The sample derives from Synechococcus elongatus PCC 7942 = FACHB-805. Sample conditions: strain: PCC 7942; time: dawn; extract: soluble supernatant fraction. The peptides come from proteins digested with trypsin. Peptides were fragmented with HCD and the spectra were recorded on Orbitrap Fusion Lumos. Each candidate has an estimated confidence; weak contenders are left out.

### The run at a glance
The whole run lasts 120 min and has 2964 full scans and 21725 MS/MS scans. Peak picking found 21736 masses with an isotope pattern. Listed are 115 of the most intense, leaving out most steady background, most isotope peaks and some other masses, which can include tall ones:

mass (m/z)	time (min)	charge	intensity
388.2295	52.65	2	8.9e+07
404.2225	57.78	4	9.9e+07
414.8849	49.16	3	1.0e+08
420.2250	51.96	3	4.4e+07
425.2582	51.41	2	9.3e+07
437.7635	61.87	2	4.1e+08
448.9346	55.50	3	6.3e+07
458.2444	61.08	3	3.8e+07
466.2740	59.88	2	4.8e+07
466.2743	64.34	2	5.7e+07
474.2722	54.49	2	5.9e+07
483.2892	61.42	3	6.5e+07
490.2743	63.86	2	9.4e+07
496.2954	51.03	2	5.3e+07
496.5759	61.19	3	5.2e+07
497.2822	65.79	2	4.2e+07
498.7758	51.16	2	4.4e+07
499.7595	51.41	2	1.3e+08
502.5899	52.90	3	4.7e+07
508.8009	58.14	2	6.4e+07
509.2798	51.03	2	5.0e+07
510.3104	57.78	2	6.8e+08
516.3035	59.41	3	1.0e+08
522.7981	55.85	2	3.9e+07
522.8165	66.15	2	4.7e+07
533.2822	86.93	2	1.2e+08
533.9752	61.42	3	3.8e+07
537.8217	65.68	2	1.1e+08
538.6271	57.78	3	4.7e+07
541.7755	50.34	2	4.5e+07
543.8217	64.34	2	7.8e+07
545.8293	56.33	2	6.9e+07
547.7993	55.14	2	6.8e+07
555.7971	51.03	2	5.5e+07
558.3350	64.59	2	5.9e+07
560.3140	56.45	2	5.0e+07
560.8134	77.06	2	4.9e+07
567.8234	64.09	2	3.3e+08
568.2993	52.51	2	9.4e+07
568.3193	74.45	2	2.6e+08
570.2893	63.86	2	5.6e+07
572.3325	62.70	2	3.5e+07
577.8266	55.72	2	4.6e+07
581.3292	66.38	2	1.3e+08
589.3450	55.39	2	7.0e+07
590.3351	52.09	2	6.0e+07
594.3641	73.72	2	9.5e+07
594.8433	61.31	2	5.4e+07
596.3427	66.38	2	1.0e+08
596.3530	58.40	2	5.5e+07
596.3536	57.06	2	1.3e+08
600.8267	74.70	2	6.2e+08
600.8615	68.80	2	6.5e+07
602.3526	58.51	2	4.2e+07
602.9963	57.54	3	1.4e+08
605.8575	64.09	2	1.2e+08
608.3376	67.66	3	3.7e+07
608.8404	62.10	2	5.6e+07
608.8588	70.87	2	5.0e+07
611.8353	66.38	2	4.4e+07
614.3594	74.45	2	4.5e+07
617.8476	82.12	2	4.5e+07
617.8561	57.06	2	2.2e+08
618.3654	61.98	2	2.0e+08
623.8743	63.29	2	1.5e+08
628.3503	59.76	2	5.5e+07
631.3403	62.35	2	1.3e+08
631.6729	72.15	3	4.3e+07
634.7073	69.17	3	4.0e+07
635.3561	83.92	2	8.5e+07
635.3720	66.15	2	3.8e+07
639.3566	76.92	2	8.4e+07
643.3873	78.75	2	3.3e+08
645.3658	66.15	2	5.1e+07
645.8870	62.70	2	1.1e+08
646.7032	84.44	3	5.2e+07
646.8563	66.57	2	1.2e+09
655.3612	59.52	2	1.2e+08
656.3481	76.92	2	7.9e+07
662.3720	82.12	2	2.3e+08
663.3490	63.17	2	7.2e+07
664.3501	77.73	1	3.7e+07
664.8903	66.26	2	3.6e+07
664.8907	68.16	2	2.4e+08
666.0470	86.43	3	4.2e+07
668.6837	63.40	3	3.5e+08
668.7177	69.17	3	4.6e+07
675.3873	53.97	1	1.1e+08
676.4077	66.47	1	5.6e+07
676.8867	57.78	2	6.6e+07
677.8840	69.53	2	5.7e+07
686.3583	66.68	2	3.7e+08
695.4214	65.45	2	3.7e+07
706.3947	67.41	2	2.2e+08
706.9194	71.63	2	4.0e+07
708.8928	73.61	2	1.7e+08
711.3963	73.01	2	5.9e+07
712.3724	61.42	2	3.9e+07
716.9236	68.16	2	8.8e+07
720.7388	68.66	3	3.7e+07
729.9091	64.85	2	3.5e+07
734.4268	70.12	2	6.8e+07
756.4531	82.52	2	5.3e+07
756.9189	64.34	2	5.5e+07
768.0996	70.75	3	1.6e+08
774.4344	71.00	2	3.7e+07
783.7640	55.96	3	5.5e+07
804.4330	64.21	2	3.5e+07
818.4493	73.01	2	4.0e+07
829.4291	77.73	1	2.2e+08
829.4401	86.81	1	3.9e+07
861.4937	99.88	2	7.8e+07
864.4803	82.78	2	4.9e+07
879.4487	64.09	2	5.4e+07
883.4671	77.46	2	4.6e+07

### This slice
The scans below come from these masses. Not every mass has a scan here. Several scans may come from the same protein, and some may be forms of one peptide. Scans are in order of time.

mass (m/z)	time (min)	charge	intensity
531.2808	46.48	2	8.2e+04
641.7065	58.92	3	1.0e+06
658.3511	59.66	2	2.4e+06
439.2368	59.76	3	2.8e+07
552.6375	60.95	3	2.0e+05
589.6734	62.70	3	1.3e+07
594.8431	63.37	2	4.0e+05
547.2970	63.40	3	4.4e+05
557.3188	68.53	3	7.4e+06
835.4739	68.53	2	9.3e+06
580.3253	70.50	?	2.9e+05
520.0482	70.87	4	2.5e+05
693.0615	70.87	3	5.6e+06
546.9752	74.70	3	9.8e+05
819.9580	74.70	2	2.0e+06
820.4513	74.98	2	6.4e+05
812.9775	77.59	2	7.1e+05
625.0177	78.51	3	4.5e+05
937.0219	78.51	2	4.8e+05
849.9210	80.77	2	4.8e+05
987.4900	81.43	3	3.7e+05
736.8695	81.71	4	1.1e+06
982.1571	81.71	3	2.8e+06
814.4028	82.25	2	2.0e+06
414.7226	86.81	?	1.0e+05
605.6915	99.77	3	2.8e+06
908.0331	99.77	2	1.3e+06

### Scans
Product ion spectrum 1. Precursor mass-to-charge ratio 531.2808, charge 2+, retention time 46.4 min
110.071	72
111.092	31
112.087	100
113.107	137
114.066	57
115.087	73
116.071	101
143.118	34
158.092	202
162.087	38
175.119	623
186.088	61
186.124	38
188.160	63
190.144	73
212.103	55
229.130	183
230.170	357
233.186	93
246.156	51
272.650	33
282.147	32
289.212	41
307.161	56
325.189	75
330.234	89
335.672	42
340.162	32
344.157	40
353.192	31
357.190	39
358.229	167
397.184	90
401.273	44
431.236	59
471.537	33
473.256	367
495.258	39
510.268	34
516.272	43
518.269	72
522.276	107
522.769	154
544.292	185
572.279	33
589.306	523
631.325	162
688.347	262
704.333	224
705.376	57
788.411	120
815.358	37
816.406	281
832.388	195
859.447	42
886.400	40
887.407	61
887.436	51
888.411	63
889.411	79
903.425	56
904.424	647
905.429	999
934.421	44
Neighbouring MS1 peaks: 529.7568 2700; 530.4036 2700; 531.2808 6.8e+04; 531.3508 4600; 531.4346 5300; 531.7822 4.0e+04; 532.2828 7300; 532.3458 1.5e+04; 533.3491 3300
Interpreted peaks: 175.119 -> y1, 246.156 -> y2, 431.236 -> y4, 518.269 -> y5, 589.306 -> y6, 704.333 -> y7, 358.229 -> b1, 473.256 -> b2, 544.292 -> b3, 631.325 -> b4, 688.347 -> b5, 816.406 -> b6, 887.436 -> b7, 158.092 -> y1-17, 229.130 -> y2-17, 357.190 -> y3-17, 572.279 -> y6-17, 344.157 -> y7-17^2, 330.234 -> a1, 788.411 -> a6, 859.447 -> a7, 522.276 -> precursor-18^2, 522.769 -> precursor-17^2, 186.088 -> internal GQ, 112.087 -> imm R-17, 230.170 -> tag ion
Top candidate: [TMT6plex]-QDASGQAR
Certainty: confident
Protein: Ketol-acid reductoisomerase (NADP(+)) (ilvC, Q31MY7)

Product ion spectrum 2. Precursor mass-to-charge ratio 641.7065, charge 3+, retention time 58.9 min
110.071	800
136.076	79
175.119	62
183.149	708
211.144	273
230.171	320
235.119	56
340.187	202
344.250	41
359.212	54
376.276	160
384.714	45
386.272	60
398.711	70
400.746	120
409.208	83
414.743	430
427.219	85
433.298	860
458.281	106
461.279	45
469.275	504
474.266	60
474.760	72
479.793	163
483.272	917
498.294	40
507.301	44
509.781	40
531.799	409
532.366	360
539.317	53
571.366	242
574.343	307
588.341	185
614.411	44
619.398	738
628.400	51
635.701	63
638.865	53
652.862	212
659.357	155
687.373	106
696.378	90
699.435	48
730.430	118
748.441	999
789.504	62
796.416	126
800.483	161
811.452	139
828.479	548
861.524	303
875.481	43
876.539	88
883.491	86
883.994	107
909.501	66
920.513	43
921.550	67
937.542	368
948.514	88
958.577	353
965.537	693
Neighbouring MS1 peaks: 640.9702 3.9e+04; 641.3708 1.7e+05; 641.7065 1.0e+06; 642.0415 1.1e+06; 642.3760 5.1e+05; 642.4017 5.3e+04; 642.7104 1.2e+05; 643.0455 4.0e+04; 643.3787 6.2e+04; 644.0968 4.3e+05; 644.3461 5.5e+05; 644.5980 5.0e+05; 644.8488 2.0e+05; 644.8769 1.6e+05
Interpreted peaks: 376.276 -> y1, 433.298 -> y2, 532.366 -> y3, 619.398 -> y4, 748.441 -> y5, 861.524 -> y6, 958.577 -> y7, 479.793 -> y7^2, 386.272 -> b1, 628.400 -> b3, 699.435 -> b4, 828.479 -> b5, 414.743 -> b5^2, 965.537 -> b6, 483.272 -> b6^2, 531.799 -> b7^2, 588.341 -> b8^2, 652.862 -> b9^2, 696.378 -> b10^2, 730.430 -> y5-18, 539.317 -> y8-18^2, 811.452 -> b5-17, 948.514 -> b6-17, 474.266 -> b6-18^2, 474.760 -> b6-17^2, 687.373 -> b10-18^2, 800.483 -> a5, 937.542 -> a6, 635.701 -> precursor-18^3, 183.149 -> internal PI-28, 211.144 -> internal PI, 235.119 -> internal HP, 340.187 -> internal PIE, 427.219 -> internal PIES, 110.071 -> imm H, 230.171 -> tag ion
Top candidate: [TMT6plex]-RLEAEHPIESVGK[TMT6plex]
Certainty: confident
Protein: Ketol-acid reductoisomerase (NADP(+)) (ilvC, Q31MY7)
Probably mixed in: [TMT6plex]-LSGGDHLHSGTVVGK[TMT6plex], charge 3, m/z 641.37; its peaks: 659.357 -> b5, 789.504 -> y6, 796.416 -> b6, 876.539 -> y7, 909.501 -> b7

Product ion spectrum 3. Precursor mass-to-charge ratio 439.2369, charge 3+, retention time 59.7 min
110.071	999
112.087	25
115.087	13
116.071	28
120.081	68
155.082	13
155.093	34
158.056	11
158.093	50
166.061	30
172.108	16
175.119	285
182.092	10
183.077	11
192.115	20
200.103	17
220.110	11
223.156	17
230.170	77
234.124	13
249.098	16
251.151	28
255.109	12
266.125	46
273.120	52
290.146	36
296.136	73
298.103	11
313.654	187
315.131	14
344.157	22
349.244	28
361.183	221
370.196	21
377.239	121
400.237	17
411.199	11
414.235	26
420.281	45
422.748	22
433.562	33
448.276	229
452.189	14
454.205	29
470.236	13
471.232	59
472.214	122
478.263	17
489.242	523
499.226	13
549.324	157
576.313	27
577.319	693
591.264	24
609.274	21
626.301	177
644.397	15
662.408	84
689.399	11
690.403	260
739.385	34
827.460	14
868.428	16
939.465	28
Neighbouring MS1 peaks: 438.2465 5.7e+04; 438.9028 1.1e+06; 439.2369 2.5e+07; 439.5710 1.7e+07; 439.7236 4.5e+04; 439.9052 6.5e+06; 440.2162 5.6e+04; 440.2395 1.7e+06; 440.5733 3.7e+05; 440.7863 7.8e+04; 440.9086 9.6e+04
Interpreted peaks: 175.119 -> y1, 290.146 -> y2, 361.183 -> y3, 489.242 -> y4, 626.301 -> y5, 313.654 -> y5^2, 739.385 -> y6, 370.196 -> y6^2, 868.428 -> y7, 939.465 -> y8, 470.236 -> y8^2, 377.239 -> b1, 448.276 -> b2, 577.319 -> b3, 690.403 -> b4, 827.460 -> b5, 414.235 -> b5^2, 478.263 -> b6^2, 158.093 -> y1-17, 273.120 -> y2-17, 344.157 -> y3-17, 471.232 -> y4-18, 472.214 -> y4-17, 609.274 -> y5-17, 349.244 -> a1, 420.281 -> a2, 549.324 -> a3, 662.408 -> a4, 433.562 -> precursor-17^3, 172.108 -> internal QA-28, 200.103 -> internal QA, 223.156 -> internal LH-28, 251.151 -> internal LH, 266.125 -> internal HQ, 315.131 -> internal QAD, 452.189 -> internal HQAD, 110.071 -> imm H, 112.087 -> imm R-17, 120.081 -> imm F, 230.170 -> tag ion
Top candidate: [TMT6plex]-FAELHQADR
Certainty: confident
Protein: Transaldolase (tal, Q5N127)

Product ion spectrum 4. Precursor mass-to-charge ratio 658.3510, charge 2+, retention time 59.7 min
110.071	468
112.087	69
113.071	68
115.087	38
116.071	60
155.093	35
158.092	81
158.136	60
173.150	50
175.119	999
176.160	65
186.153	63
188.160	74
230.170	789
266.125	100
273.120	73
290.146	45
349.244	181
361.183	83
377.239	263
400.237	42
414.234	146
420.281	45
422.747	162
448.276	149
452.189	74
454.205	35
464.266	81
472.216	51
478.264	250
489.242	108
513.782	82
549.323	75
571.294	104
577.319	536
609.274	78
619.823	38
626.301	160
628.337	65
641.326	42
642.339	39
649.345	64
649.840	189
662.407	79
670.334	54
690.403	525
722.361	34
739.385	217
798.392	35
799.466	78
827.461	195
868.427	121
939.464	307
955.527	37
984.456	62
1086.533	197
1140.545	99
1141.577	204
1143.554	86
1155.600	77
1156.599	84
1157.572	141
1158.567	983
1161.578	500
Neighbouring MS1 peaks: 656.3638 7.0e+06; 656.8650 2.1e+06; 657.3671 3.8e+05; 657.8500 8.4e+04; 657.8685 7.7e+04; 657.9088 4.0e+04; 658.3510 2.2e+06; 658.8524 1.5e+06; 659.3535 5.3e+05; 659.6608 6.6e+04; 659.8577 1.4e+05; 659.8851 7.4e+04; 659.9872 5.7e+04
The same neutral mass as scan 3, at another charge and at about the same time. The peaks in common include scan 3's y1, y2, y3, y4, y5, y6, y7 and y8.
Interpreted peaks: 175.119 -> y1, 290.146 -> y2, 361.183 -> y3, 489.242 -> y4, 626.301 -> y5, 739.385 -> y6, 868.427 -> y7, 939.464 -> y8, 377.239 -> b1, 448.276 -> b2, 577.319 -> b3, 690.403 -> b4, 827.461 -> b5, 414.234 -> b5^2, 955.527 -> b6, 478.264 -> b6^2, 513.782 -> b7^2, 1141.577 -> b8, 571.294 -> b8^2, 158.092 -> y1-17, 273.120 -> y2-17, 472.216 -> y4-17, 609.274 -> y5-17, 722.361 -> y6-17, 349.244 -> a1, 420.281 -> a2, 549.323 -> a3, 662.407 -> a4, 799.466 -> a5, 649.345 -> precursor-18^2, 649.840 -> precursor-17^2, 266.125 -> internal HQ, 452.189 -> internal HQAD, 110.071 -> imm H, 112.087 -> imm R-17, 230.170 -> tag ion
Top candidate: [TMT6plex]-FAELHQADR
Certainty: confident
Protein: Transaldolase (tal, Q5N127)

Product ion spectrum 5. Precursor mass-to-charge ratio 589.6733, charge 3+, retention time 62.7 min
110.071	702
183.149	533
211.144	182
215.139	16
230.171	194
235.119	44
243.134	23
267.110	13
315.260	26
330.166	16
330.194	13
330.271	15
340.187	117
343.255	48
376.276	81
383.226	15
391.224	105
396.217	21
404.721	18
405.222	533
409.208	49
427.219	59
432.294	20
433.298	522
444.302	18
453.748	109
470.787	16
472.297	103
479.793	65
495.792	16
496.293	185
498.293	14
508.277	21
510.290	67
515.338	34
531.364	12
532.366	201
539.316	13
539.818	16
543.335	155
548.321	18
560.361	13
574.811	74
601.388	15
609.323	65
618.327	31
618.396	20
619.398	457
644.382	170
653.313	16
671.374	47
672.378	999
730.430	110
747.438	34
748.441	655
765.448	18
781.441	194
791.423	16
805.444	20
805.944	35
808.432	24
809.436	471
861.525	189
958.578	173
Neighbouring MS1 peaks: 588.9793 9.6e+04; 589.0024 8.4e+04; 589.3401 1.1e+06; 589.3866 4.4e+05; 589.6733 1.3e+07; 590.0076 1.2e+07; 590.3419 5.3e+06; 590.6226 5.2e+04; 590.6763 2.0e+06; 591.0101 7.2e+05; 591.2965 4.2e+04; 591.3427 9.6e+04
Compared with scan 2, this peptide measures about 156.10 Da lighter. The peaks in common include scan 2's y1, y2, y3, y4, y5, y6, y7 and y7^2. Shifted by that mass, divided by the ion's charge: that scan's b3 to 472.297 (b2 here), b4 to 543.335 (b3 here), b5 to 672.378 (b4 here), b6 to 809.436 (b5 here), b6^2 to 405.222 (b5^2 here).
Interpreted peaks: 376.276 -> y1, 433.298 -> y2, 532.366 -> y3, 619.398 -> y4, 748.441 -> y5, 861.525 -> y6, 958.578 -> y7, 479.793 -> y7^2, 548.321 -> y8^2, 343.255 -> b1, 472.297 -> b2, 543.335 -> b3, 672.378 -> b4, 809.436 -> b5, 405.222 -> b5^2, 453.748 -> b6^2, 510.290 -> b7^2, 574.811 -> b8^2, 618.327 -> b9^2, 601.388 -> y4-18, 730.430 -> y5-18, 470.787 -> y7-18^2, 539.316 -> y8-18^2, 791.423 -> b5-18, 396.217 -> b5-18^2, 609.323 -> b9-18^2, 315.260 -> a1, 444.302 -> a2, 515.338 -> a3, 644.382 -> a4, 781.441 -> a5, 183.149 -> internal PI-28, 211.144 -> internal PI, 215.139 -> internal IE-28, 235.119 -> internal HP, 243.134 -> internal IE, 267.110 -> internal EH, 330.166 -> internal IES, 340.187 -> internal PIE, 427.219 -> internal PIES, 110.071 -> imm H, 230.171 -> tag ion, 539.818 -> y8-18^2 iso1
Top candidate: [TMT6plex]-LEAEHPIESVGK[TMT6plex]
Certainty: confident
Protein: Ketol-acid reductoisomerase (NADP(+)) (ilvC, Q31MY7)

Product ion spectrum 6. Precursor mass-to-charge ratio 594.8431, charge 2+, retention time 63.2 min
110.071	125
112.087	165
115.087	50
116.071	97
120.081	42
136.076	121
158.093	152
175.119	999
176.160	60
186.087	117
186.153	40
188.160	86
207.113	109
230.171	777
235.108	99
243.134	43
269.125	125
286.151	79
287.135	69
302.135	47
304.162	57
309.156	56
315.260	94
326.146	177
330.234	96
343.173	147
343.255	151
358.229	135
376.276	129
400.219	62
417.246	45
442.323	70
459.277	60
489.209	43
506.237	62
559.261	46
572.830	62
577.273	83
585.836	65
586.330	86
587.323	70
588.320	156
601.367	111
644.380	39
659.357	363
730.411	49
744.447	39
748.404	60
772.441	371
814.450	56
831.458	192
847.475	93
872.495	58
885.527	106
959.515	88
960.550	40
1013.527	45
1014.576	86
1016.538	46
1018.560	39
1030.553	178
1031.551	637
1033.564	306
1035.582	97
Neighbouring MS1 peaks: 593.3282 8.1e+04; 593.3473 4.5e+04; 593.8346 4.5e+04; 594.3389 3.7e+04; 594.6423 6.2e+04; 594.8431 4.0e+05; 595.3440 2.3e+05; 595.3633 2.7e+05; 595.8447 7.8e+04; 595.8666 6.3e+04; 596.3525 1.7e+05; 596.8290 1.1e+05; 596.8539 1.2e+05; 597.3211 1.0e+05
Interpreted peaks: 175.119 -> y1, 304.162 -> y2, 417.246 -> y3, 601.367 -> y5, 730.411 -> y6, 831.458 -> y7, 358.229 -> b1, 459.277 -> b2, 588.320 -> b3, 659.357 -> b4, 772.441 -> b5, 885.527 -> b6, 1014.576 -> b7, 158.093 -> y1-17, 286.151 -> y2-18, 287.135 -> y2-17, 400.219 -> y3-17, 330.234 -> a1, 744.447 -> a5, 585.836 -> precursor-18^2, 586.330 -> precursor-17^2, 243.134 -> internal LE, 302.135 -> internal TEA, 112.087 -> imm R-17, 230.171 -> tag ion
Top candidate: [TMT6plex]-QTEALLER
Certainty: confident
Protein: Transaldolase (tal, Q5N127)

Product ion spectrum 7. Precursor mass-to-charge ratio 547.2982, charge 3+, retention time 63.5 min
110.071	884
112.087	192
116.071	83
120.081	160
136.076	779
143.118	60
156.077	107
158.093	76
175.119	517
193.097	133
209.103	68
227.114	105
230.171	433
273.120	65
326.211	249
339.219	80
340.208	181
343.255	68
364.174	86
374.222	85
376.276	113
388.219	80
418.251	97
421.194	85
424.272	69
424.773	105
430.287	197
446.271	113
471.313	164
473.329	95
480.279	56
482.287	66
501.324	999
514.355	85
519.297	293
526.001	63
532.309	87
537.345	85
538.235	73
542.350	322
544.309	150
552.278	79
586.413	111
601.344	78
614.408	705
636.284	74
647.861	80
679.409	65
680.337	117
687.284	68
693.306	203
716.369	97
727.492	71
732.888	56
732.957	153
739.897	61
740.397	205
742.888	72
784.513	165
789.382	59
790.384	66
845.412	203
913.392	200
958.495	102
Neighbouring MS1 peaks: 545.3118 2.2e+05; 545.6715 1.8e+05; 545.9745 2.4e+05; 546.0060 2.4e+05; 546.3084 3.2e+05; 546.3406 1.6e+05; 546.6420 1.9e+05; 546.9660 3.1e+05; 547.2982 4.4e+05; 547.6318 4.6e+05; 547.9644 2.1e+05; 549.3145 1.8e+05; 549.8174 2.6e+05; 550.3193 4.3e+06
Interpreted peaks: 156.077 -> y1, 227.114 -> y2, 364.174 -> y3, 421.194 -> y4, 636.284 -> y6, 693.306 -> y7, 913.392 -> y9, 430.287 -> b2, 501.324 -> b3, 614.408 -> b4, 727.492 -> b5, 784.513 -> b6, 209.103 -> y2-18, 473.329 -> a3, 586.413 -> a4, 273.120 -> internal GSQ, 110.071 -> imm H, 136.076 -> imm Y, 230.171 -> tag ion
Top candidate: [TMT6plex]-TVAIIGYGSQGHAH
Certainty: confident
Protein: Ketol-acid reductoisomerase (NADP(+)) (ilvC, Q31MY7)

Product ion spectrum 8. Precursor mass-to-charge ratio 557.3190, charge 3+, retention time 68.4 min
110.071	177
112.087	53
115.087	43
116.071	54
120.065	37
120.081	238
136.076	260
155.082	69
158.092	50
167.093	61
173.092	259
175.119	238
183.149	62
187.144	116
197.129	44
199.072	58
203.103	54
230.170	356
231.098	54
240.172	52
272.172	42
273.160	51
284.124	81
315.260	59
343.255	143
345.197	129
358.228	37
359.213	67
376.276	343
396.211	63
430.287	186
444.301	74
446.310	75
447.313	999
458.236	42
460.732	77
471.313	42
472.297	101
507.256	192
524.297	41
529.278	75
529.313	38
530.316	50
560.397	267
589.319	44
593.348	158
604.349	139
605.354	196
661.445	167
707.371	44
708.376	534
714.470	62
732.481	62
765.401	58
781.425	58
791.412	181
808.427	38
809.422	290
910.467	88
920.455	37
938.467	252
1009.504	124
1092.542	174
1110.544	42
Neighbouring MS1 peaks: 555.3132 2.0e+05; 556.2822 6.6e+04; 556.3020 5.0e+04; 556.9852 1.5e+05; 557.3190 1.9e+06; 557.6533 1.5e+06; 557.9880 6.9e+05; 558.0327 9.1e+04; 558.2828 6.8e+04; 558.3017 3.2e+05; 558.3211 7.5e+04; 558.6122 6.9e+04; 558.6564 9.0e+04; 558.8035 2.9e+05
Interpreted peaks: 376.276 -> y1, 447.313 -> y2, 560.397 -> y3, 661.445 -> y4, 732.481 -> y5, 343.255 -> b1, 430.287 -> b2, 593.348 -> b3, 708.376 -> b4, 809.422 -> b5, 938.467 -> b6, 1009.504 -> b7, 1110.544 -> b8, 714.470 -> y5-18, 358.228 -> y5-17^2, 791.412 -> b5-18, 920.455 -> b6-18, 1092.542 -> b8-18, 315.260 -> a1, 781.425 -> a5, 910.467 -> a6, 155.082 -> internal AT-18, 173.092 -> internal AT, 203.103 -> internal TE-28, 231.098 -> internal TE, 136.076 -> imm Y, 230.170 -> tag ion
Top candidate: [TMT6plex]-LSYDTEATIAK[TMT6plex]
Certainty: confident
Protein: Transaldolase (tal, Q5N127)

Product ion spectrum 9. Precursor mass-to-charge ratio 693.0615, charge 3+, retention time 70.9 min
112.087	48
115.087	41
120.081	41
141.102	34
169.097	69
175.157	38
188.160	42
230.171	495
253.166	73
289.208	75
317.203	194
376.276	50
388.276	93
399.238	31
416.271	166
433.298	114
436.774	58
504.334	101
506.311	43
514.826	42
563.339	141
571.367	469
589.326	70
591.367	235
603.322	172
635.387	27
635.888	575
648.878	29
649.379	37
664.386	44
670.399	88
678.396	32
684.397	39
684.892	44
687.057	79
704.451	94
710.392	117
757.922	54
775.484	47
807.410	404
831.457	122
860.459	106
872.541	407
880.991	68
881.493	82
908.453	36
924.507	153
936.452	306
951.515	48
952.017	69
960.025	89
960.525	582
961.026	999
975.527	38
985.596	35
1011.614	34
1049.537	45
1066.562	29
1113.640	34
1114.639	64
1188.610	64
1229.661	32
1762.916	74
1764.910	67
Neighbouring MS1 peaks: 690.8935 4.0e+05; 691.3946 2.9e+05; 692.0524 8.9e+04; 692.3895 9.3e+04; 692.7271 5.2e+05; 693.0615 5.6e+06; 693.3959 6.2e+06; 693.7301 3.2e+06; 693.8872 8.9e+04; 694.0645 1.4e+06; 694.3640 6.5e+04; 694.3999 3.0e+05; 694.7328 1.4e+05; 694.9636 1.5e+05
Interpreted peaks: 376.276 -> y1, 433.298 -> y2, 504.334 -> y3, 591.367 -> y4, 704.451 -> y5, 775.484 -> y6, 872.541 -> y7, 436.774 -> y7^2, 514.826 -> y8^2, 571.367 -> y9^2, 635.888 -> y10^2, 757.922 -> y12^2, 831.457 -> y13^2, 880.991 -> y14^2, 317.203 -> b1, 416.271 -> b2, 563.339 -> b3, 807.410 -> b5, 936.452 -> b6, 1049.537 -> b7, 603.322 -> b8^2, 1011.614 -> y8-17, 506.311 -> y8-17^2, 684.397 -> y11-18^2, 684.892 -> y11-17^2, 1188.610 -> b8-17, 289.208 -> a1, 388.276 -> a2, 908.453 -> a6, 687.057 -> precursor-18^3, 141.102 -> internal PA-28, 169.097 -> internal PA, 399.238 -> internal EIR, 112.087 -> imm R-17, 120.081 -> imm F, 230.171 -> tag ion, 881.493 -> y14^2 iso1
Top candidate: [TMT6plex]-SVFEN[Deamidated]EIRPALSAGK[TMT6plex]
Certainty: confident
Protein: Ketol-acid reductoisomerase (NADP(+)) (ilvC, Q31MY7)

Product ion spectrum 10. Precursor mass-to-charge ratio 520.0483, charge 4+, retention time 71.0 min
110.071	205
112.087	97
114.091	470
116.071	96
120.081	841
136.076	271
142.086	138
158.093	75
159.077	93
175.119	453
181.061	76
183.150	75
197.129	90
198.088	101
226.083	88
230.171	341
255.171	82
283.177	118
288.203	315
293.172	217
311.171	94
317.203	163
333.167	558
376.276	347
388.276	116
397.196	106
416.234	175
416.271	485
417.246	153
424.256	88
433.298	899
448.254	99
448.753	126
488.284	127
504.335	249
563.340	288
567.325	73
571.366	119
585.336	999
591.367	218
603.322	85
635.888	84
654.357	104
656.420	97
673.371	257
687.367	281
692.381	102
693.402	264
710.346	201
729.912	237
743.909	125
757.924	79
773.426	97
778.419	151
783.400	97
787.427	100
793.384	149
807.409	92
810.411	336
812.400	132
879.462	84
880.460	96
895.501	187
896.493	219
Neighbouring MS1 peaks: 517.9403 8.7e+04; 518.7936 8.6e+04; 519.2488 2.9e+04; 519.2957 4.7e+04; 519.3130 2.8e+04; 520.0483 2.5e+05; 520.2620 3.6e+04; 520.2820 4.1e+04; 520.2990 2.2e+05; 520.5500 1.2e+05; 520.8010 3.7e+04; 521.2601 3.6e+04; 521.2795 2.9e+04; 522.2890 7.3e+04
The same neutral mass as scan 9, at another charge and at about the same time. Shared peaks include scan 9's b8^2, y1, y2, y3, y4, y9^2, y10^2 and y12^2.
Interpreted peaks: 376.276 -> y1, 433.298 -> y2, 504.335 -> y3, 591.367 -> y4, 571.366 -> y9^2, 635.888 -> y10^2, 693.402 -> y11^2, 757.924 -> y12^2, 416.234 -> y13^4, 317.203 -> b1, 416.271 -> b2, 563.340 -> b3, 692.381 -> b4, 807.409 -> b5, 603.322 -> b8^2, 687.367 -> b10^2, 743.909 -> b11^2, 787.427 -> b12^2, 778.419 -> b12-18^2, 388.276 -> a2, 112.087 -> imm R-17, 120.081 -> imm F, 230.171 -> tag ion
Top candidate: [TMT6plex]-SVFEN[Deamidated]EIRPALSAGK[TMT6plex]
Certainty: confident
Protein: Ketol-acid reductoisomerase (NADP(+)) (ilvC, Q31MY7)

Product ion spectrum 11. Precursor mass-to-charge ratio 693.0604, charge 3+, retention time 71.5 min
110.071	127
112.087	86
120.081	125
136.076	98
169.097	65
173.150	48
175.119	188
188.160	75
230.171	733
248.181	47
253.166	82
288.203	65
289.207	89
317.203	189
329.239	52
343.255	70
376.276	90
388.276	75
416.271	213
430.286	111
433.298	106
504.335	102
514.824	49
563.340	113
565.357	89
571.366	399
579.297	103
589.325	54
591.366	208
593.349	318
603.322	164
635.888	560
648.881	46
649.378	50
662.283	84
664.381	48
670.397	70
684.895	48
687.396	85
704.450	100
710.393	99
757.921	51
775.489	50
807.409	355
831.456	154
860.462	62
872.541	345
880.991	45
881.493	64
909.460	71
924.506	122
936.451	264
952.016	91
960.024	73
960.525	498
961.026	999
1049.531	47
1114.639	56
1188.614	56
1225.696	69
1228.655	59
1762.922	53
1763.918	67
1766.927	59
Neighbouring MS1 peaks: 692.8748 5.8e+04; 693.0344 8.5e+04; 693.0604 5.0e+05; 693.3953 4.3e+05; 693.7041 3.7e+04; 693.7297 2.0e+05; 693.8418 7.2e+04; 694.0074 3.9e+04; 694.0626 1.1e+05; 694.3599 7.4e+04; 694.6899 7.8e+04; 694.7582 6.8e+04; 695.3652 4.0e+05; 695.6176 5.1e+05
The same precursor as scan 9. Shared peaks include that scan's y6, y7, y8^2, y9^2, y10^2, y12^2, y13^2 and y14^2.
Interpreted peaks: 376.276 -> y1, 433.298 -> y2, 504.335 -> y3, 591.366 -> y4, 704.450 -> y5, 775.489 -> y6, 872.541 -> y7, 514.824 -> y8^2, 571.366 -> y9^2, 635.888 -> y10^2, 757.921 -> y12^2, 831.456 -> y13^2, 880.991 -> y14^2, 317.203 -> b1, 416.271 -> b2, 563.340 -> b3, 807.409 -> b5, 936.451 -> b6, 1049.531 -> b7, 603.322 -> b8^2, 684.895 -> y11-17^2, 1188.614 -> b8-17, 289.207 -> a1, 388.276 -> a2, 169.097 -> internal PA, 112.087 -> imm R-17, 120.081 -> imm F, 230.171 -> tag ion, 881.493 -> y14^2 iso1
Top candidate: [TMT6plex]-SVFEN[Deamidated]EIRPALSAGK[TMT6plex]
Certainty: confident
Protein: Ketol-acid reductoisomerase (NADP(+)) (ilvC, Q31MY7)

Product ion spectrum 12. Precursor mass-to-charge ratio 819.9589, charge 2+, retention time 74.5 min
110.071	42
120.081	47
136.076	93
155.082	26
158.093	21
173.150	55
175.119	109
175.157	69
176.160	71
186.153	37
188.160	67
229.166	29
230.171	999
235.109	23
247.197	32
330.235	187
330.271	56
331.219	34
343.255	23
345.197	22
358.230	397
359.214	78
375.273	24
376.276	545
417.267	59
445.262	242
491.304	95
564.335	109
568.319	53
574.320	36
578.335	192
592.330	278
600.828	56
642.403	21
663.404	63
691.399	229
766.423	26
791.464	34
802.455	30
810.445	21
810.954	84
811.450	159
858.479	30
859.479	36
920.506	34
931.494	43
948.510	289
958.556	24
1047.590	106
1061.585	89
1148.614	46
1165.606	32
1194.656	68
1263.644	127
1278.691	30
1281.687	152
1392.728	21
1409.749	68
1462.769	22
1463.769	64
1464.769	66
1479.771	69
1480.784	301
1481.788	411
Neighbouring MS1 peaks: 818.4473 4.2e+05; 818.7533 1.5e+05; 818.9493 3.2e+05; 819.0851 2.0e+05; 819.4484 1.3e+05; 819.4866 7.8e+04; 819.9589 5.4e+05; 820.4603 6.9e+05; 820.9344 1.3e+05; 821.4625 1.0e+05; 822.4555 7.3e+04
Interpreted peaks: 376.276 -> y1, 491.304 -> y2, 578.335 -> y3, 1047.590 -> y7, 1194.656 -> y8, 1281.687 -> y9, 358.230 -> b1, 445.262 -> b2, 592.330 -> b3, 691.399 -> b4, 1061.585 -> b7, 1148.614 -> b8, 1263.644 -> b9, 574.320 -> b3-18, 330.235 -> a1, 417.267 -> a2, 564.335 -> a3, 663.404 -> a4, 810.954 -> precursor-18^2, 811.450 -> precursor-17^2, 235.109 -> internal SF, 120.081 -> imm F, 230.171 -> tag ion
Top candidate: [TMT6plex]-QSFVQELSDK[TMT6plex]
Certainty: confident
Protein: Protochlorophyllide reductase (SEA0022, Q935X4)

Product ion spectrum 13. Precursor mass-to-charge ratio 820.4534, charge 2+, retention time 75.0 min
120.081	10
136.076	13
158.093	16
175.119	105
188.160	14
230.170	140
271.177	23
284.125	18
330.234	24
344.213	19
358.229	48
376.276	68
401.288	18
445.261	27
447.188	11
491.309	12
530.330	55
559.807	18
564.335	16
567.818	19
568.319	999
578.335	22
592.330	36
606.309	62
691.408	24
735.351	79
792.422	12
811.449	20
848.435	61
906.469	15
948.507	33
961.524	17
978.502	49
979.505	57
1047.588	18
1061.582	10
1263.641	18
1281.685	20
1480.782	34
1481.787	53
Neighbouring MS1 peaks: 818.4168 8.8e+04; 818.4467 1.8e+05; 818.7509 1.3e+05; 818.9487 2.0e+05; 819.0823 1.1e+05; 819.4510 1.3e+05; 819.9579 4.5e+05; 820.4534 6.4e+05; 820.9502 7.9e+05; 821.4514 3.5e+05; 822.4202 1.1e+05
Interpreted peaks: 376.276 -> y1, 578.335 -> y3, 1047.588 -> y7, 1281.685 -> y9, 358.229 -> b1, 445.261 -> b2, 592.330 -> b3, 948.507 -> b6, 1061.582 -> b7, 1263.641 -> b9, 330.234 -> a1, 564.335 -> a3, 811.449 -> precursor-17^2, 120.081 -> imm F, 230.170 -> tag ion
Top candidate: [TMT6plex]-QSFVQELSDK[TMT6plex] picked at isotope +1
Certainty: fairly confident
Protein: Protochlorophyllide reductase (SEA0022, Q935X4)

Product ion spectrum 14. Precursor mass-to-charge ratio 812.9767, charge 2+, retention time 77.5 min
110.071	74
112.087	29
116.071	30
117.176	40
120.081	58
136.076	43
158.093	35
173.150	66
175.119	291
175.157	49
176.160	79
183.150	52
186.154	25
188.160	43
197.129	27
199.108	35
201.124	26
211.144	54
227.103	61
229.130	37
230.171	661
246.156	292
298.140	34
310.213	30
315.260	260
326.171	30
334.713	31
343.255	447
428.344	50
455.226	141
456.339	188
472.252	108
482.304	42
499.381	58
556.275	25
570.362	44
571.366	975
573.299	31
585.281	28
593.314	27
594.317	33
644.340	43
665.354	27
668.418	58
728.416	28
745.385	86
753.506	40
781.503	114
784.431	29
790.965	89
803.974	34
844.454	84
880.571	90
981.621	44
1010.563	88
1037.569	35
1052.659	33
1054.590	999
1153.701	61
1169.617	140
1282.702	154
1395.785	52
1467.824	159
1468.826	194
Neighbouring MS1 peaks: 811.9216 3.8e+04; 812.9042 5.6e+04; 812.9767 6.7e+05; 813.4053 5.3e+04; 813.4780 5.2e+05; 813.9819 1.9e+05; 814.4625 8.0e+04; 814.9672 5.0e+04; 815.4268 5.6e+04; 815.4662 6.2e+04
Interpreted peaks: 175.119 -> y1, 246.156 -> y2, 472.252 -> y4, 573.299 -> y5, 644.340 -> y6, 745.385 -> y7, 844.454 -> y8, 1054.590 -> y10, 1169.617 -> y11, 1282.702 -> y12, 343.255 -> b1, 456.339 -> b2, 571.366 -> b3, 668.418 -> b4, 781.503 -> b5, 880.571 -> b6, 981.621 -> b7, 1052.659 -> b8, 1153.701 -> b9, 158.093 -> y1-17, 229.130 -> y2-17, 455.226 -> y4-17, 556.275 -> y5-17, 1037.569 -> y10-17, 315.260 -> a1, 428.344 -> a2, 753.506 -> a5, 803.974 -> precursor-18^2, 183.150 -> internal PI-28, 199.108 -> internal TP, 201.124 -> internal VT, 211.144 -> internal PI, 227.103 -> internal PE, 298.140 -> internal PEA, 310.213 -> internal PIV, 326.171 -> internal LDP, 482.304 -> internal PIVTA, 112.087 -> imm R-17, 230.171 -> tag ion
Top candidate: [TMT6plex]-LLDPIVTATPEAR
Certainty: confident
Protein: Gamma-glutamyltransferase. Threonine peptidase. MEROPS family T03 (Synpcc7942_0185, Q31RV2)

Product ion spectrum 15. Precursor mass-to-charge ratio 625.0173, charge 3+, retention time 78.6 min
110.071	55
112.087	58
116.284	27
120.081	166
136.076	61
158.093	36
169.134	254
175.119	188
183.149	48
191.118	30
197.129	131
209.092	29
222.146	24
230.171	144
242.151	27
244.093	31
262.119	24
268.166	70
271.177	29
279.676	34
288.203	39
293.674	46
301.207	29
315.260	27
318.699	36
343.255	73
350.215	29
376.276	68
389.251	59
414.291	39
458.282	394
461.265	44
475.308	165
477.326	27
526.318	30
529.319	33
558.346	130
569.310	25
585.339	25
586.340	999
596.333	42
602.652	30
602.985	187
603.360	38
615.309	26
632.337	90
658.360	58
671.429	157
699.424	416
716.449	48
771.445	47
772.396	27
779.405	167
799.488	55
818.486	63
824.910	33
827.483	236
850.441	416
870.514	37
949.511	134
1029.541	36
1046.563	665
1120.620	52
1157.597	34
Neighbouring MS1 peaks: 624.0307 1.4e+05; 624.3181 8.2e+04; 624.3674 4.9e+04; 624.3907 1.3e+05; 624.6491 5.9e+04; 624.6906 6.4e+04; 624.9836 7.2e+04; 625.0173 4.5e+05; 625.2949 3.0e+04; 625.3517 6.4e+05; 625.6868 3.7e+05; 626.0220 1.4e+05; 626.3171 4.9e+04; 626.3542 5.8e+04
Interpreted peaks: 175.119 -> y1, 288.203 -> y2, 389.251 -> y3, 632.337 -> y5, 779.405 -> y6, 850.441 -> y7, 949.511 -> y8, 1046.563 -> y9, 343.255 -> b1, 458.282 -> b2, 586.340 -> b3, 699.424 -> b4, 827.483 -> b5, 158.093 -> y1-17, 271.177 -> y2-17, 615.309 -> y5-17, 1029.541 -> y9-17, 1157.597 -> y10-17, 569.310 -> b3-17, 315.260 -> a1, 558.346 -> a3, 671.429 -> a4, 799.488 -> a5, 169.134 -> internal PV-28, 197.129 -> internal PV, 242.151 -> internal QL, 244.093 -> internal DQ, 262.119 -> internal FN, 268.166 -> internal PVA, 112.087 -> imm R-17, 120.081 -> imm F, 230.171 -> tag ion
Top candidate: [TMT6plex]-LDQLQPVAFNETIR
Certainty: confident
Protein: peptidylprolyl isomerase (Synpcc7942_1906, Q31LY3)

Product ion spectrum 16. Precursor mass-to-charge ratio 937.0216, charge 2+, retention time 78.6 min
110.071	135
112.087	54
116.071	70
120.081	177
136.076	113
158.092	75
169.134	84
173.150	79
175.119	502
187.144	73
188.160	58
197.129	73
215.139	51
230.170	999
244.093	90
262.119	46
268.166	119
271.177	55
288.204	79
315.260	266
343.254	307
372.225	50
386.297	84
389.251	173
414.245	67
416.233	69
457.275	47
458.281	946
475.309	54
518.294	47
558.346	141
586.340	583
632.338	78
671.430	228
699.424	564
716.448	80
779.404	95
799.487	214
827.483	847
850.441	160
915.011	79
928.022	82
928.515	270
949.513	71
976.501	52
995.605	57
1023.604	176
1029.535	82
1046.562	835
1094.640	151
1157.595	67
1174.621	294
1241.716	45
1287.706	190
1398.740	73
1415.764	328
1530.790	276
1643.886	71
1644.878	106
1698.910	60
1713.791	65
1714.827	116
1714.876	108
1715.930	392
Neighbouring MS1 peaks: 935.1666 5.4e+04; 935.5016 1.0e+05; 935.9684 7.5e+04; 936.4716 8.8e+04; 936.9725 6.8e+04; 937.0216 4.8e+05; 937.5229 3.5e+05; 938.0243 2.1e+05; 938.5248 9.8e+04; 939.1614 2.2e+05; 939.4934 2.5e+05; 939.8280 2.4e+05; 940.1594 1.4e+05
Same neutral mass as scan 15, at another charge and at about the same time. Shared peaks include scan 15's y1, y2, y3, y5, y6, y7, y8 and y9.
Interpreted peaks: 175.119 -> y1, 288.204 -> y2, 389.251 -> y3, 518.294 -> y4, 632.338 -> y5, 779.404 -> y6, 850.441 -> y7, 949.513 -> y8, 1046.562 -> y9, 1174.621 -> y10, 1287.706 -> y11, 1415.764 -> y12, 1530.790 -> y13, 343.254 -> b1, 458.281 -> b2, 586.340 -> b3, 699.424 -> b4, 827.483 -> b5, 1023.604 -> b7, 1094.640 -> b8, 1241.716 -> b9, 158.092 -> y1-17, 271.177 -> y2-17, 372.225 -> y3-17, 1029.535 -> y9-17, 1157.595 -> y10-17, 1398.740 -> y12-17, 315.260 -> a1, 558.346 -> a3, 671.430 -> a4, 799.487 -> a5, 995.605 -> a7, 928.022 -> precursor-18^2, 928.515 -> precursor-17^2, 169.134 -> internal PV-28, 187.144 -> internal TI-28, 197.129 -> internal PV, 215.139 -> internal TI, 244.093 -> internal DQ, 262.119 -> internal FN, 268.166 -> internal PVA, 112.087 -> imm R-17, 120.081 -> imm F, 230.170 -> tag ion
Top candidate: [TMT6plex]-LDQLQPVAFNETIR
Certainty: confident
Protein: peptidylprolyl isomerase (Synpcc7942_1906, Q31LY3)

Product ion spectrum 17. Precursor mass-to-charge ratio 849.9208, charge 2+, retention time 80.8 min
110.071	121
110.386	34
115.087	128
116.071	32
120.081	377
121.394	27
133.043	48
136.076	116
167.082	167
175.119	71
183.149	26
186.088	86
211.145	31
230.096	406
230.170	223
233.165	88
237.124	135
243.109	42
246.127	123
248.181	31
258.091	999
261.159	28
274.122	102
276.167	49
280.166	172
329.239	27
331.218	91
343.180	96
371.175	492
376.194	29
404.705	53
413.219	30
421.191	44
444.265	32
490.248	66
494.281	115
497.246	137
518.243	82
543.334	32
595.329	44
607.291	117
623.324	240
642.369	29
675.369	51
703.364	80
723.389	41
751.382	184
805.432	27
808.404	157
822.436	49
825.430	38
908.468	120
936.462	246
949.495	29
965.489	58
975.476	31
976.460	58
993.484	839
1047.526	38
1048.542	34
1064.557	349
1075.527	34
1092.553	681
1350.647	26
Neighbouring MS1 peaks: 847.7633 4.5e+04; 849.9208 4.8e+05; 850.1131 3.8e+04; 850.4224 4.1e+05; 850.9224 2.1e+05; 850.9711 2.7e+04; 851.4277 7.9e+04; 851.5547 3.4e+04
Interpreted peaks: 237.124 -> y2, 607.291 -> y5, 331.218 -> b1, 494.281 -> b2, 623.324 -> b3, 751.382 -> b4, 808.404 -> b5, 936.462 -> b6, 993.484 -> b7, 1092.553 -> b8, 975.476 -> b7-18, 976.460 -> b7-17, 1075.527 -> b8-17, 595.329 -> a3, 723.389 -> a4, 908.468 -> a6, 965.489 -> a7, 1064.557 -> a8, 186.088 -> internal QG, 230.096 -> internal PC[Carbamidomethyl]-28, 233.165 -> internal LF-28, 243.109 -> internal GQG, 246.127 -> internal C[Carbamidomethyl]L-28, 258.091 -> internal PC[Carbamidomethyl], 261.159 -> internal LF, 274.122 -> internal C[Carbamidomethyl]L, 371.175 -> internal PC[Carbamidomethyl]L, 421.191 -> internal C[Carbamidomethyl]LF, 518.243 -> internal PC[Carbamidomethyl]LF, 120.081 -> imm F, 133.043 -> imm C(cam), 136.076 -> imm Y, 230.170 -> tag ion
Top candidate: [TMT6plex]-TYEQGQGVPC[Carbamidomethyl]LFA
Certainty: confident
Protein: Ketol-acid reductoisomerase (NADP(+)) (ilvC, Q31MY7)

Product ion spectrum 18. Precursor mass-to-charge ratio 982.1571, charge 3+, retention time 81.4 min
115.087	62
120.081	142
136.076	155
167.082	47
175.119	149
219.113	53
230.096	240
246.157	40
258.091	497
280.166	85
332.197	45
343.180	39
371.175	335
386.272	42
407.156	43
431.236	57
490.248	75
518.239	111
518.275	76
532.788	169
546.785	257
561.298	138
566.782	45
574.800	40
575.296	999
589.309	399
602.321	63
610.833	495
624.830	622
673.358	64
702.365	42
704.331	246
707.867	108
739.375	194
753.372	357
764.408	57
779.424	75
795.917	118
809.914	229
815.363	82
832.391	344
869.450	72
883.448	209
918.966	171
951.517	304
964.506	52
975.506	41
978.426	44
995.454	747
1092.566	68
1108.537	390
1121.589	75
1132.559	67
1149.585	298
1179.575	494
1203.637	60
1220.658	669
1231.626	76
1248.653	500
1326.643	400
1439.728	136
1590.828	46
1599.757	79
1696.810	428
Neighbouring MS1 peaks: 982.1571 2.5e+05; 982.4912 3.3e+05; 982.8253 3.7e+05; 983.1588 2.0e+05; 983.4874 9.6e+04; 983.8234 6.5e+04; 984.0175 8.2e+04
Relative to scan 1, the neutral mass is about 1882.90 Da heavier. Shared peaks include scan 1's y1, y2, y4, y6 and y7.
Interpreted peaks: 175.119 -> y1, 246.157 -> y2, 431.236 -> y4, 589.309 -> y6, 704.331 -> y7, 832.391 -> y8, 995.454 -> y9, 1108.537 -> y10, 1179.575 -> y11, 1326.643 -> y12, 1439.728 -> y13, 1599.757 -> y14, 1696.810 -> y15, 386.272 -> b1, 779.424 -> b4, 964.506 -> b6, 1092.566 -> b7, 546.785 -> b7^2, 1149.585 -> b8, 575.296 -> b8^2, 1248.653 -> b9, 624.830 -> b9^2, 673.358 -> b10^2, 753.372 -> b11^2, 809.914 -> b12^2, 883.448 -> b13^2, 918.966 -> b14^2, 975.506 -> b15^2, 815.363 -> y8-17, 978.426 -> y9-17, 1132.559 -> b8-17, 566.782 -> b8-17^2, 1231.626 -> b9-17, 1121.589 -> a8, 1220.658 -> a9, 219.113 -> internal FA, 230.096 -> internal PC[Carbamidomethyl]-28, 258.091 -> internal PC[Carbamidomethyl], 332.197 -> internal LFA, 371.175 -> internal PC[Carbamidomethyl]L, 407.156 -> internal YQD, 518.239 -> internal PC[Carbamidomethyl]LF, 702.365 -> internal PC[Carbamidomethyl]LFAI, 120.081 -> imm F, 136.076 -> imm Y
Top candidate: [TMT6plex]-RTYEQGQGVPC[Carbamidomethyl]LFAIYQDASGQAR
Certainty: confident
Protein: Ketol-acid reductoisomerase (NADP(+)) (ilvC, Q31MY7)

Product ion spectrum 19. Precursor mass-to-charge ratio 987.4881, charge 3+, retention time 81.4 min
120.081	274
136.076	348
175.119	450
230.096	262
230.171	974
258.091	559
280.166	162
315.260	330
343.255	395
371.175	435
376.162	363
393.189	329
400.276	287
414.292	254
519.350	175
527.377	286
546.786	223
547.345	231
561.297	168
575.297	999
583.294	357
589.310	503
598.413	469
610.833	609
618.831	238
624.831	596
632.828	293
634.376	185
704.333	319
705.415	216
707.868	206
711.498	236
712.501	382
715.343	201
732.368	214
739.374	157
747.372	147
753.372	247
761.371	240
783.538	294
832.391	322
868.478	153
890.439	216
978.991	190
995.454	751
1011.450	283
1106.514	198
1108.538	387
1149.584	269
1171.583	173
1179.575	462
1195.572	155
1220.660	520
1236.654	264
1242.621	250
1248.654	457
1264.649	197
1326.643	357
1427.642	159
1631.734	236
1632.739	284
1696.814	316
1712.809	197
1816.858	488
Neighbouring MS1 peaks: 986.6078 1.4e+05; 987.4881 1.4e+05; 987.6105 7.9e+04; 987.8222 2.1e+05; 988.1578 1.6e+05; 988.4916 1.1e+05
Compared with scan 18, the neutral mass is about 15.99 Da heavier. Shared peaks include that scan's y1, y6, y7, y8, y9, y10, y11 and y12. Shifted by that mass, divided by the ion's charge: scan 18's b11^2 to 761.371, y15 to 1712.809.
Interpreted peaks: 175.119 -> y1, 589.310 -> y6, 704.333 -> y7, 832.391 -> y8, 995.454 -> y9, 1108.538 -> y10, 1179.575 -> y11, 1326.643 -> y12, 1712.809 -> y15, 546.786 -> b7^2, 1149.584 -> b8, 575.297 -> b8^2, 1248.654 -> b9, 624.831 -> b9^2, 761.371 -> b11^2, 1220.660 -> a9, 120.081 -> imm F, 136.076 -> imm Y, 230.171 -> tag ion
Top candidate: [TMT6plex]-RTYEQGQGVP[Oxidation]C[Carbamidomethyl]LFAIYQDASGQAR
Certainty: leaning
Protein: Ketol-acid reductoisomerase (NADP(+)) (ilvC, Q31MY7), if the peptide is right

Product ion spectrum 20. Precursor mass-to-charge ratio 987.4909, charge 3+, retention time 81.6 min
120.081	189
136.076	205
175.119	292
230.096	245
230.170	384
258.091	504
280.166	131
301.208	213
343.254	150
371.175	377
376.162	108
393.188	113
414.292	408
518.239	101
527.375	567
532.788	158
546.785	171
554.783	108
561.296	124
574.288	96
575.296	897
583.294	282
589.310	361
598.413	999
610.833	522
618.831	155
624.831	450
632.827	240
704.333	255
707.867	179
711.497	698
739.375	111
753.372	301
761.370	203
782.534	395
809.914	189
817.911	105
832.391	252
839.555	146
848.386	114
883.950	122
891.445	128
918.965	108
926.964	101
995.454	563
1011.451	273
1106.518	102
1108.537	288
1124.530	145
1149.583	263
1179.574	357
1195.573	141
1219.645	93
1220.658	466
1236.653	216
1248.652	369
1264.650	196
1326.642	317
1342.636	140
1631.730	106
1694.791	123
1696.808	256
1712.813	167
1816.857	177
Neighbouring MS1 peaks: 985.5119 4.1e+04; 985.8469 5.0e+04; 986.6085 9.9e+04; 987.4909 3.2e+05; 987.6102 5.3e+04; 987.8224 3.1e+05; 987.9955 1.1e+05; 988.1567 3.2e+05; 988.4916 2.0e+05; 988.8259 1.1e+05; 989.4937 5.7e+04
Relative to scan 18, this peptide measures about 16.00 Da heavier. Shared peaks include that scan's y1, y6, y7, y8, y9, y10, y11 and y12. Shifted by that mass, divided by the ion's charge: scan 18's b11^2 to 761.370, b12^2 to 817.911, b13^2 to 891.445, b14^2 to 926.964, y15 to 1712.813.
Interpreted peaks: 175.119 -> y1, 589.310 -> y6, 704.333 -> y7, 832.391 -> y8, 995.454 -> y9, 1108.537 -> y10, 1179.574 -> y11, 1326.642 -> y12, 1712.813 -> y15, 546.785 -> b7^2, 1149.583 -> b8, 575.296 -> b8^2, 1248.652 -> b9, 624.831 -> b9^2, 761.370 -> b11^2, 817.911 -> b12^2, 891.445 -> b13^2, 926.964 -> b14^2, 1694.791 -> y15-18, 848.386 -> y15-17^2, 1220.658 -> a9, 120.081 -> imm F, 136.076 -> imm Y, 230.170 -> tag ion
Top candidate: [TMT6plex]-RTYEQGQGVP[Oxidation]C[Carbamidomethyl]LFAIYQDASGQAR
Certainty: leaning
Protein: Ketol-acid reductoisomerase (NADP(+)) (ilvC, Q31MY7), if the peptide is right

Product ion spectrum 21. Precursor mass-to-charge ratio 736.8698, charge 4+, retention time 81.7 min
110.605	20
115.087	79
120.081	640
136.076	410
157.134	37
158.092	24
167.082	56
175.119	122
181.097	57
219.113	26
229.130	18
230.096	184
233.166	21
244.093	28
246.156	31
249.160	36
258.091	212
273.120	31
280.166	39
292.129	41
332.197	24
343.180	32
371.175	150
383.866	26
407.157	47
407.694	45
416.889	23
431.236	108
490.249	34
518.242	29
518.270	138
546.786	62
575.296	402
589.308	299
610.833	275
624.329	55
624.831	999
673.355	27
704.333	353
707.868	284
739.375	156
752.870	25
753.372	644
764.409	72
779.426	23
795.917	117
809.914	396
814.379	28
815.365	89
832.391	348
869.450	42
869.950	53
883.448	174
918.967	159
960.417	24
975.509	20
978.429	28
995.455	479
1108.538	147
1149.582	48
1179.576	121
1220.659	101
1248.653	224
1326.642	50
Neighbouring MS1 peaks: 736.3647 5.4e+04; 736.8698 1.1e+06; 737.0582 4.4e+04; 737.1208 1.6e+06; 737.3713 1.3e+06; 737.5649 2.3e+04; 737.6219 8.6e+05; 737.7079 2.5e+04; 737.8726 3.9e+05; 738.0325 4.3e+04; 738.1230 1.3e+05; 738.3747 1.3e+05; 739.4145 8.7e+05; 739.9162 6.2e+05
Same neutral mass as scan 18, at another charge and at about the same time. The peaks in common include that scan's y4, y6, y7, y8, y9, y10, y11 and y12.
Interpreted peaks: 175.119 -> y1, 246.156 -> y2, 431.236 -> y4, 518.270 -> y5, 589.308 -> y6, 704.333 -> y7, 832.391 -> y8, 995.455 -> y9, 1108.538 -> y10, 1179.576 -> y11, 1326.642 -> y12, 779.426 -> b4, 546.786 -> b7^2, 1149.582 -> b8, 575.296 -> b8^2, 1248.653 -> b9, 624.831 -> b9^2, 673.355 -> b10^2, 753.372 -> b11^2, 809.914 -> b12^2, 883.448 -> b13^2, 918.967 -> b14^2, 975.509 -> b15^2, 158.092 -> y1-17, 229.130 -> y2-17, 814.379 -> y8-18, 815.365 -> y8-17, 407.694 -> y8-18^2, 978.429 -> y9-17, 1220.659 -> a9, 219.113 -> internal FA, 230.096 -> internal PC[Carbamidomethyl]-28, 244.093 -> internal QD, 258.091 -> internal PC[Carbamidomethyl], 273.120 -> internal SGQ, 292.129 -> internal YQ, 332.197 -> internal LFA, 371.175 -> internal PC[Carbamidomethyl]L, 407.157 -> internal YQD, 518.242 -> internal PC[Carbamidomethyl]LF, 120.081 -> imm F, 136.076 -> imm Y
Top candidate: [TMT6plex]-RTYEQGQGVPC[Carbamidomethyl]LFAIYQDASGQAR
Certainty: confident
Protein: Ketol-acid reductoisomerase (NADP(+)) (ilvC, Q31MY7)

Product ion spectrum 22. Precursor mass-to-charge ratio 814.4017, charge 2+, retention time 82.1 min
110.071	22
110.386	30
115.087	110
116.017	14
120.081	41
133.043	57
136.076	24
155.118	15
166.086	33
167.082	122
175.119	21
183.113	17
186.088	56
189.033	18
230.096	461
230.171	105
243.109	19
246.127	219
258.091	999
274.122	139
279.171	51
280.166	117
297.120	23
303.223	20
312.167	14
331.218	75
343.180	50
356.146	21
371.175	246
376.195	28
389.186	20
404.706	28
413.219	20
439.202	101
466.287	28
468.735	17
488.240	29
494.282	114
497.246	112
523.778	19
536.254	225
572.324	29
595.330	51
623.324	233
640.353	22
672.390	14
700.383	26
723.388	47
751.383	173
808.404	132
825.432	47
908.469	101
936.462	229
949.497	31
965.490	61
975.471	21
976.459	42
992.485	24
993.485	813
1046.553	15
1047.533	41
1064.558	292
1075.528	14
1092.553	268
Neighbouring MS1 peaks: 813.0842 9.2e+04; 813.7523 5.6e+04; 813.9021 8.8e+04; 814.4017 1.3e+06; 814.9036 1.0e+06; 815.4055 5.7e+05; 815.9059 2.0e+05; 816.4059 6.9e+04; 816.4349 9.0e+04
Compared with scan 17, this peptide measures about 71.04 Da lighter. Shared peaks include scan 17's b1, b2, b3, b4, b5, b6, b7 and b8. Moved by the same mass: that scan's y2 to 166.086 (y1 here), y5 to 536.254 (y4 here).
Interpreted peaks: 166.086 -> y1, 279.171 -> y2, 439.202 -> y3, 536.254 -> y4, 331.218 -> b1, 494.282 -> b2, 623.324 -> b3, 751.383 -> b4, 808.404 -> b5, 936.462 -> b6, 993.485 -> b7, 1092.553 -> b8, 975.471 -> b7-18, 976.459 -> b7-17, 1075.528 -> b8-17, 303.223 -> a1, 466.287 -> a2, 595.330 -> a3, 723.388 -> a4, 908.469 -> a6, 965.490 -> a7, 1064.558 -> a8, 186.088 -> internal QG, 230.096 -> internal PC[Carbamidomethyl]-28, 243.109 -> internal GQG, 246.127 -> internal C[Carbamidomethyl]L-28, 258.091 -> internal PC[Carbamidomethyl], 274.122 -> internal C[Carbamidomethyl]L, 371.175 -> internal PC[Carbamidomethyl]L, 120.081 -> imm F, 133.043 -> imm C(cam), 136.076 -> imm Y, 230.171 -> tag ion
Top candidate: [TMT6plex]-TYEQGQGVPC[Carbamidomethyl]LF
Certainty: confident
Protein: Ketol-acid reductoisomerase (NADP(+)) (ilvC, Q31MY7)

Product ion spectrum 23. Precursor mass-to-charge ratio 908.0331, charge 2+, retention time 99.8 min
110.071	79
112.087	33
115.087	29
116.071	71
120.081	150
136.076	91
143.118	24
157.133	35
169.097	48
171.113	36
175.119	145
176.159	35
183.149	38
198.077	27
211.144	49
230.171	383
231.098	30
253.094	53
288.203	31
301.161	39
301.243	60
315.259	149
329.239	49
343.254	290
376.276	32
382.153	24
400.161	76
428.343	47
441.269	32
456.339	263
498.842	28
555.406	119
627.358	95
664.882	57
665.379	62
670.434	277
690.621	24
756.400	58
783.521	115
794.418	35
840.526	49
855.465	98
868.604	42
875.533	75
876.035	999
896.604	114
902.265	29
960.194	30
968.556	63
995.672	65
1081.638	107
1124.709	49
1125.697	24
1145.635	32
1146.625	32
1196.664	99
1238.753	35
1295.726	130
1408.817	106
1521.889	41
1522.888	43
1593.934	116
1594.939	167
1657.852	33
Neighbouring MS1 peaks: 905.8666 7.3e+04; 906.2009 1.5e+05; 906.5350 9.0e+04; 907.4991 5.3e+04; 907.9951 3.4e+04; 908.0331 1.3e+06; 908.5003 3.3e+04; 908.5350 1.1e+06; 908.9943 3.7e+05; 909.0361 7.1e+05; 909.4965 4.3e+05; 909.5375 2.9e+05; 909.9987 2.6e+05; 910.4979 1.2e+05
Interpreted peaks: 175.119 -> y1, 1145.635 -> y11, 343.254 -> b1, 456.339 -> b2, 555.406 -> b3, 670.434 -> b4, 783.521 -> b5, 896.604 -> b6, 995.672 -> b7, 1124.709 -> b8, 1238.753 -> b10, 627.358 -> y7-64, 756.400 -> y8-64, 855.465 -> y9-64, 968.556 -> y10-64, 1081.638 -> y11-64, 1196.664 -> y12-64, 1295.726 -> y13-64, 1408.817 -> y14-64, 315.259 -> a1, 428.343 -> a2, 868.604 -> a6, 876.035 -> precursor-64^2, 441.269 -> internal IVDL, 112.087 -> imm R-17, 230.171 -> tag ion, 1125.697 -> b8 iso1, 1146.625 -> y11 iso1
Top candidate: [TMT6plex]-LIVDLIVEGGLAAM[Oxidation]R
Certainty: confident
Protein: Ketol-acid reductoisomerase (NADP(+)) (ilvC, Q31MY7)

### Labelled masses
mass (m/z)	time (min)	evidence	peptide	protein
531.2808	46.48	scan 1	[TMT6plex]-QDASGQAR	ilvC
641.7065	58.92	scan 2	[TMT6plex]-RLEAEHPIESVGK[TMT6plex]	ilvC
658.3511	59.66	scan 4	[TMT6plex]-FAELHQADR	tal
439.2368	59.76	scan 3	[TMT6plex]-FAELHQADR	tal
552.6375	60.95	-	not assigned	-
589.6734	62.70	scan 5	[TMT6plex]-LEAEHPIESVGK[TMT6plex]	ilvC
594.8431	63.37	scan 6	[TMT6plex]-QTEALLER	tal
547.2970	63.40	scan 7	[TMT6plex]-TVAIIGYGSQGHAH	ilvC
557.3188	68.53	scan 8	[TMT6plex]-LSYDTEATIAK[TMT6plex]	tal
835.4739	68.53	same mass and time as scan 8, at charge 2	[TMT6plex]-LSYDTEATIAK[TMT6plex]	tal
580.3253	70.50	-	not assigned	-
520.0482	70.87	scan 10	[TMT6plex]-SVFEN[Deamidated]EIRPALSAGK[TMT6plex]	ilvC
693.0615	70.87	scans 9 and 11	[TMT6plex]-SVFEN[Deamidated]EIRPALSAGK[TMT6plex]	ilvC
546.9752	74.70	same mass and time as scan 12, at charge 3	[TMT6plex]-QSFVQELSDK[TMT6plex]	Protochlorophyllide reductase (Q935X4)
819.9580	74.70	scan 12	[TMT6plex]-QSFVQELSDK[TMT6plex]	Protochlorophyllide reductase (Q935X4)
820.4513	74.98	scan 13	[TMT6plex]-QSFVQELSDK[TMT6plex] picked at isotope +1	Protochlorophyllide reductase (Q935X4)
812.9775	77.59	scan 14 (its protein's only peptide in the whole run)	[TMT6plex]-LLDPIVTATPEAR	Gamma-glutamyltransferase. Threonine peptidase. MEROPS family T03 (Q31RV2) (rests on one peptide)
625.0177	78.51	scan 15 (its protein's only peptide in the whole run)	[TMT6plex]-LDQLQPVAFNETIR	peptidylprolyl isomerase (Q31LY3) (rests on one peptide)
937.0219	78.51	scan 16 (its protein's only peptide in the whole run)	[TMT6plex]-LDQLQPVAFNETIR	peptidylprolyl isomerase (Q31LY3) (rests on one peptide)
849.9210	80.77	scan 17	[TMT6plex]-TYEQGQGVPC[Carbamidomethyl]LFA	ilvC
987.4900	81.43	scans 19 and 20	[TMT6plex]-RTYEQGQGVP[Oxidation]C[Carbamidomethyl]LFAIYQDASGQAR (uncertain)	ilvC, if the peptide is right
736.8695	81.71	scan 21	[TMT6plex]-RTYEQGQGVPC[Carbamidomethyl]LFAIYQDASGQAR	ilvC
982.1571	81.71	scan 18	[TMT6plex]-RTYEQGQGVPC[Carbamidomethyl]LFAIYQDASGQAR	ilvC
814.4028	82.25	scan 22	[TMT6plex]-TYEQGQGVPC[Carbamidomethyl]LF	ilvC
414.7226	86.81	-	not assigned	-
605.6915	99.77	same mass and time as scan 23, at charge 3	[TMT6plex]-LIVDLIVEGGLAAM[Oxidation]R	ilvC
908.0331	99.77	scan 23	[TMT6plex]-LIVDLIVEGGLAAM[Oxidation]R	ilvC

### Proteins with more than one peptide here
- Scans 1, 2, 5, 7, 9, 10, 11, 17, 18, 21, 22 and 23: 9 peptides of Ketol-acid reductoisomerase (NADP(+)) (ilvC, Q31MY7). These scans cover residues 19-32, 88-102, 139-162, 234-248 and 307-319 of its 330 residues. Scans 19 and 20 may belong here too.
- Scans 3, 4, 6 and 8: 3 peptides of Transaldolase (tal, Q5N127). These scans cover residues 105-115, 258-265 and 287-295 of its 397 residues.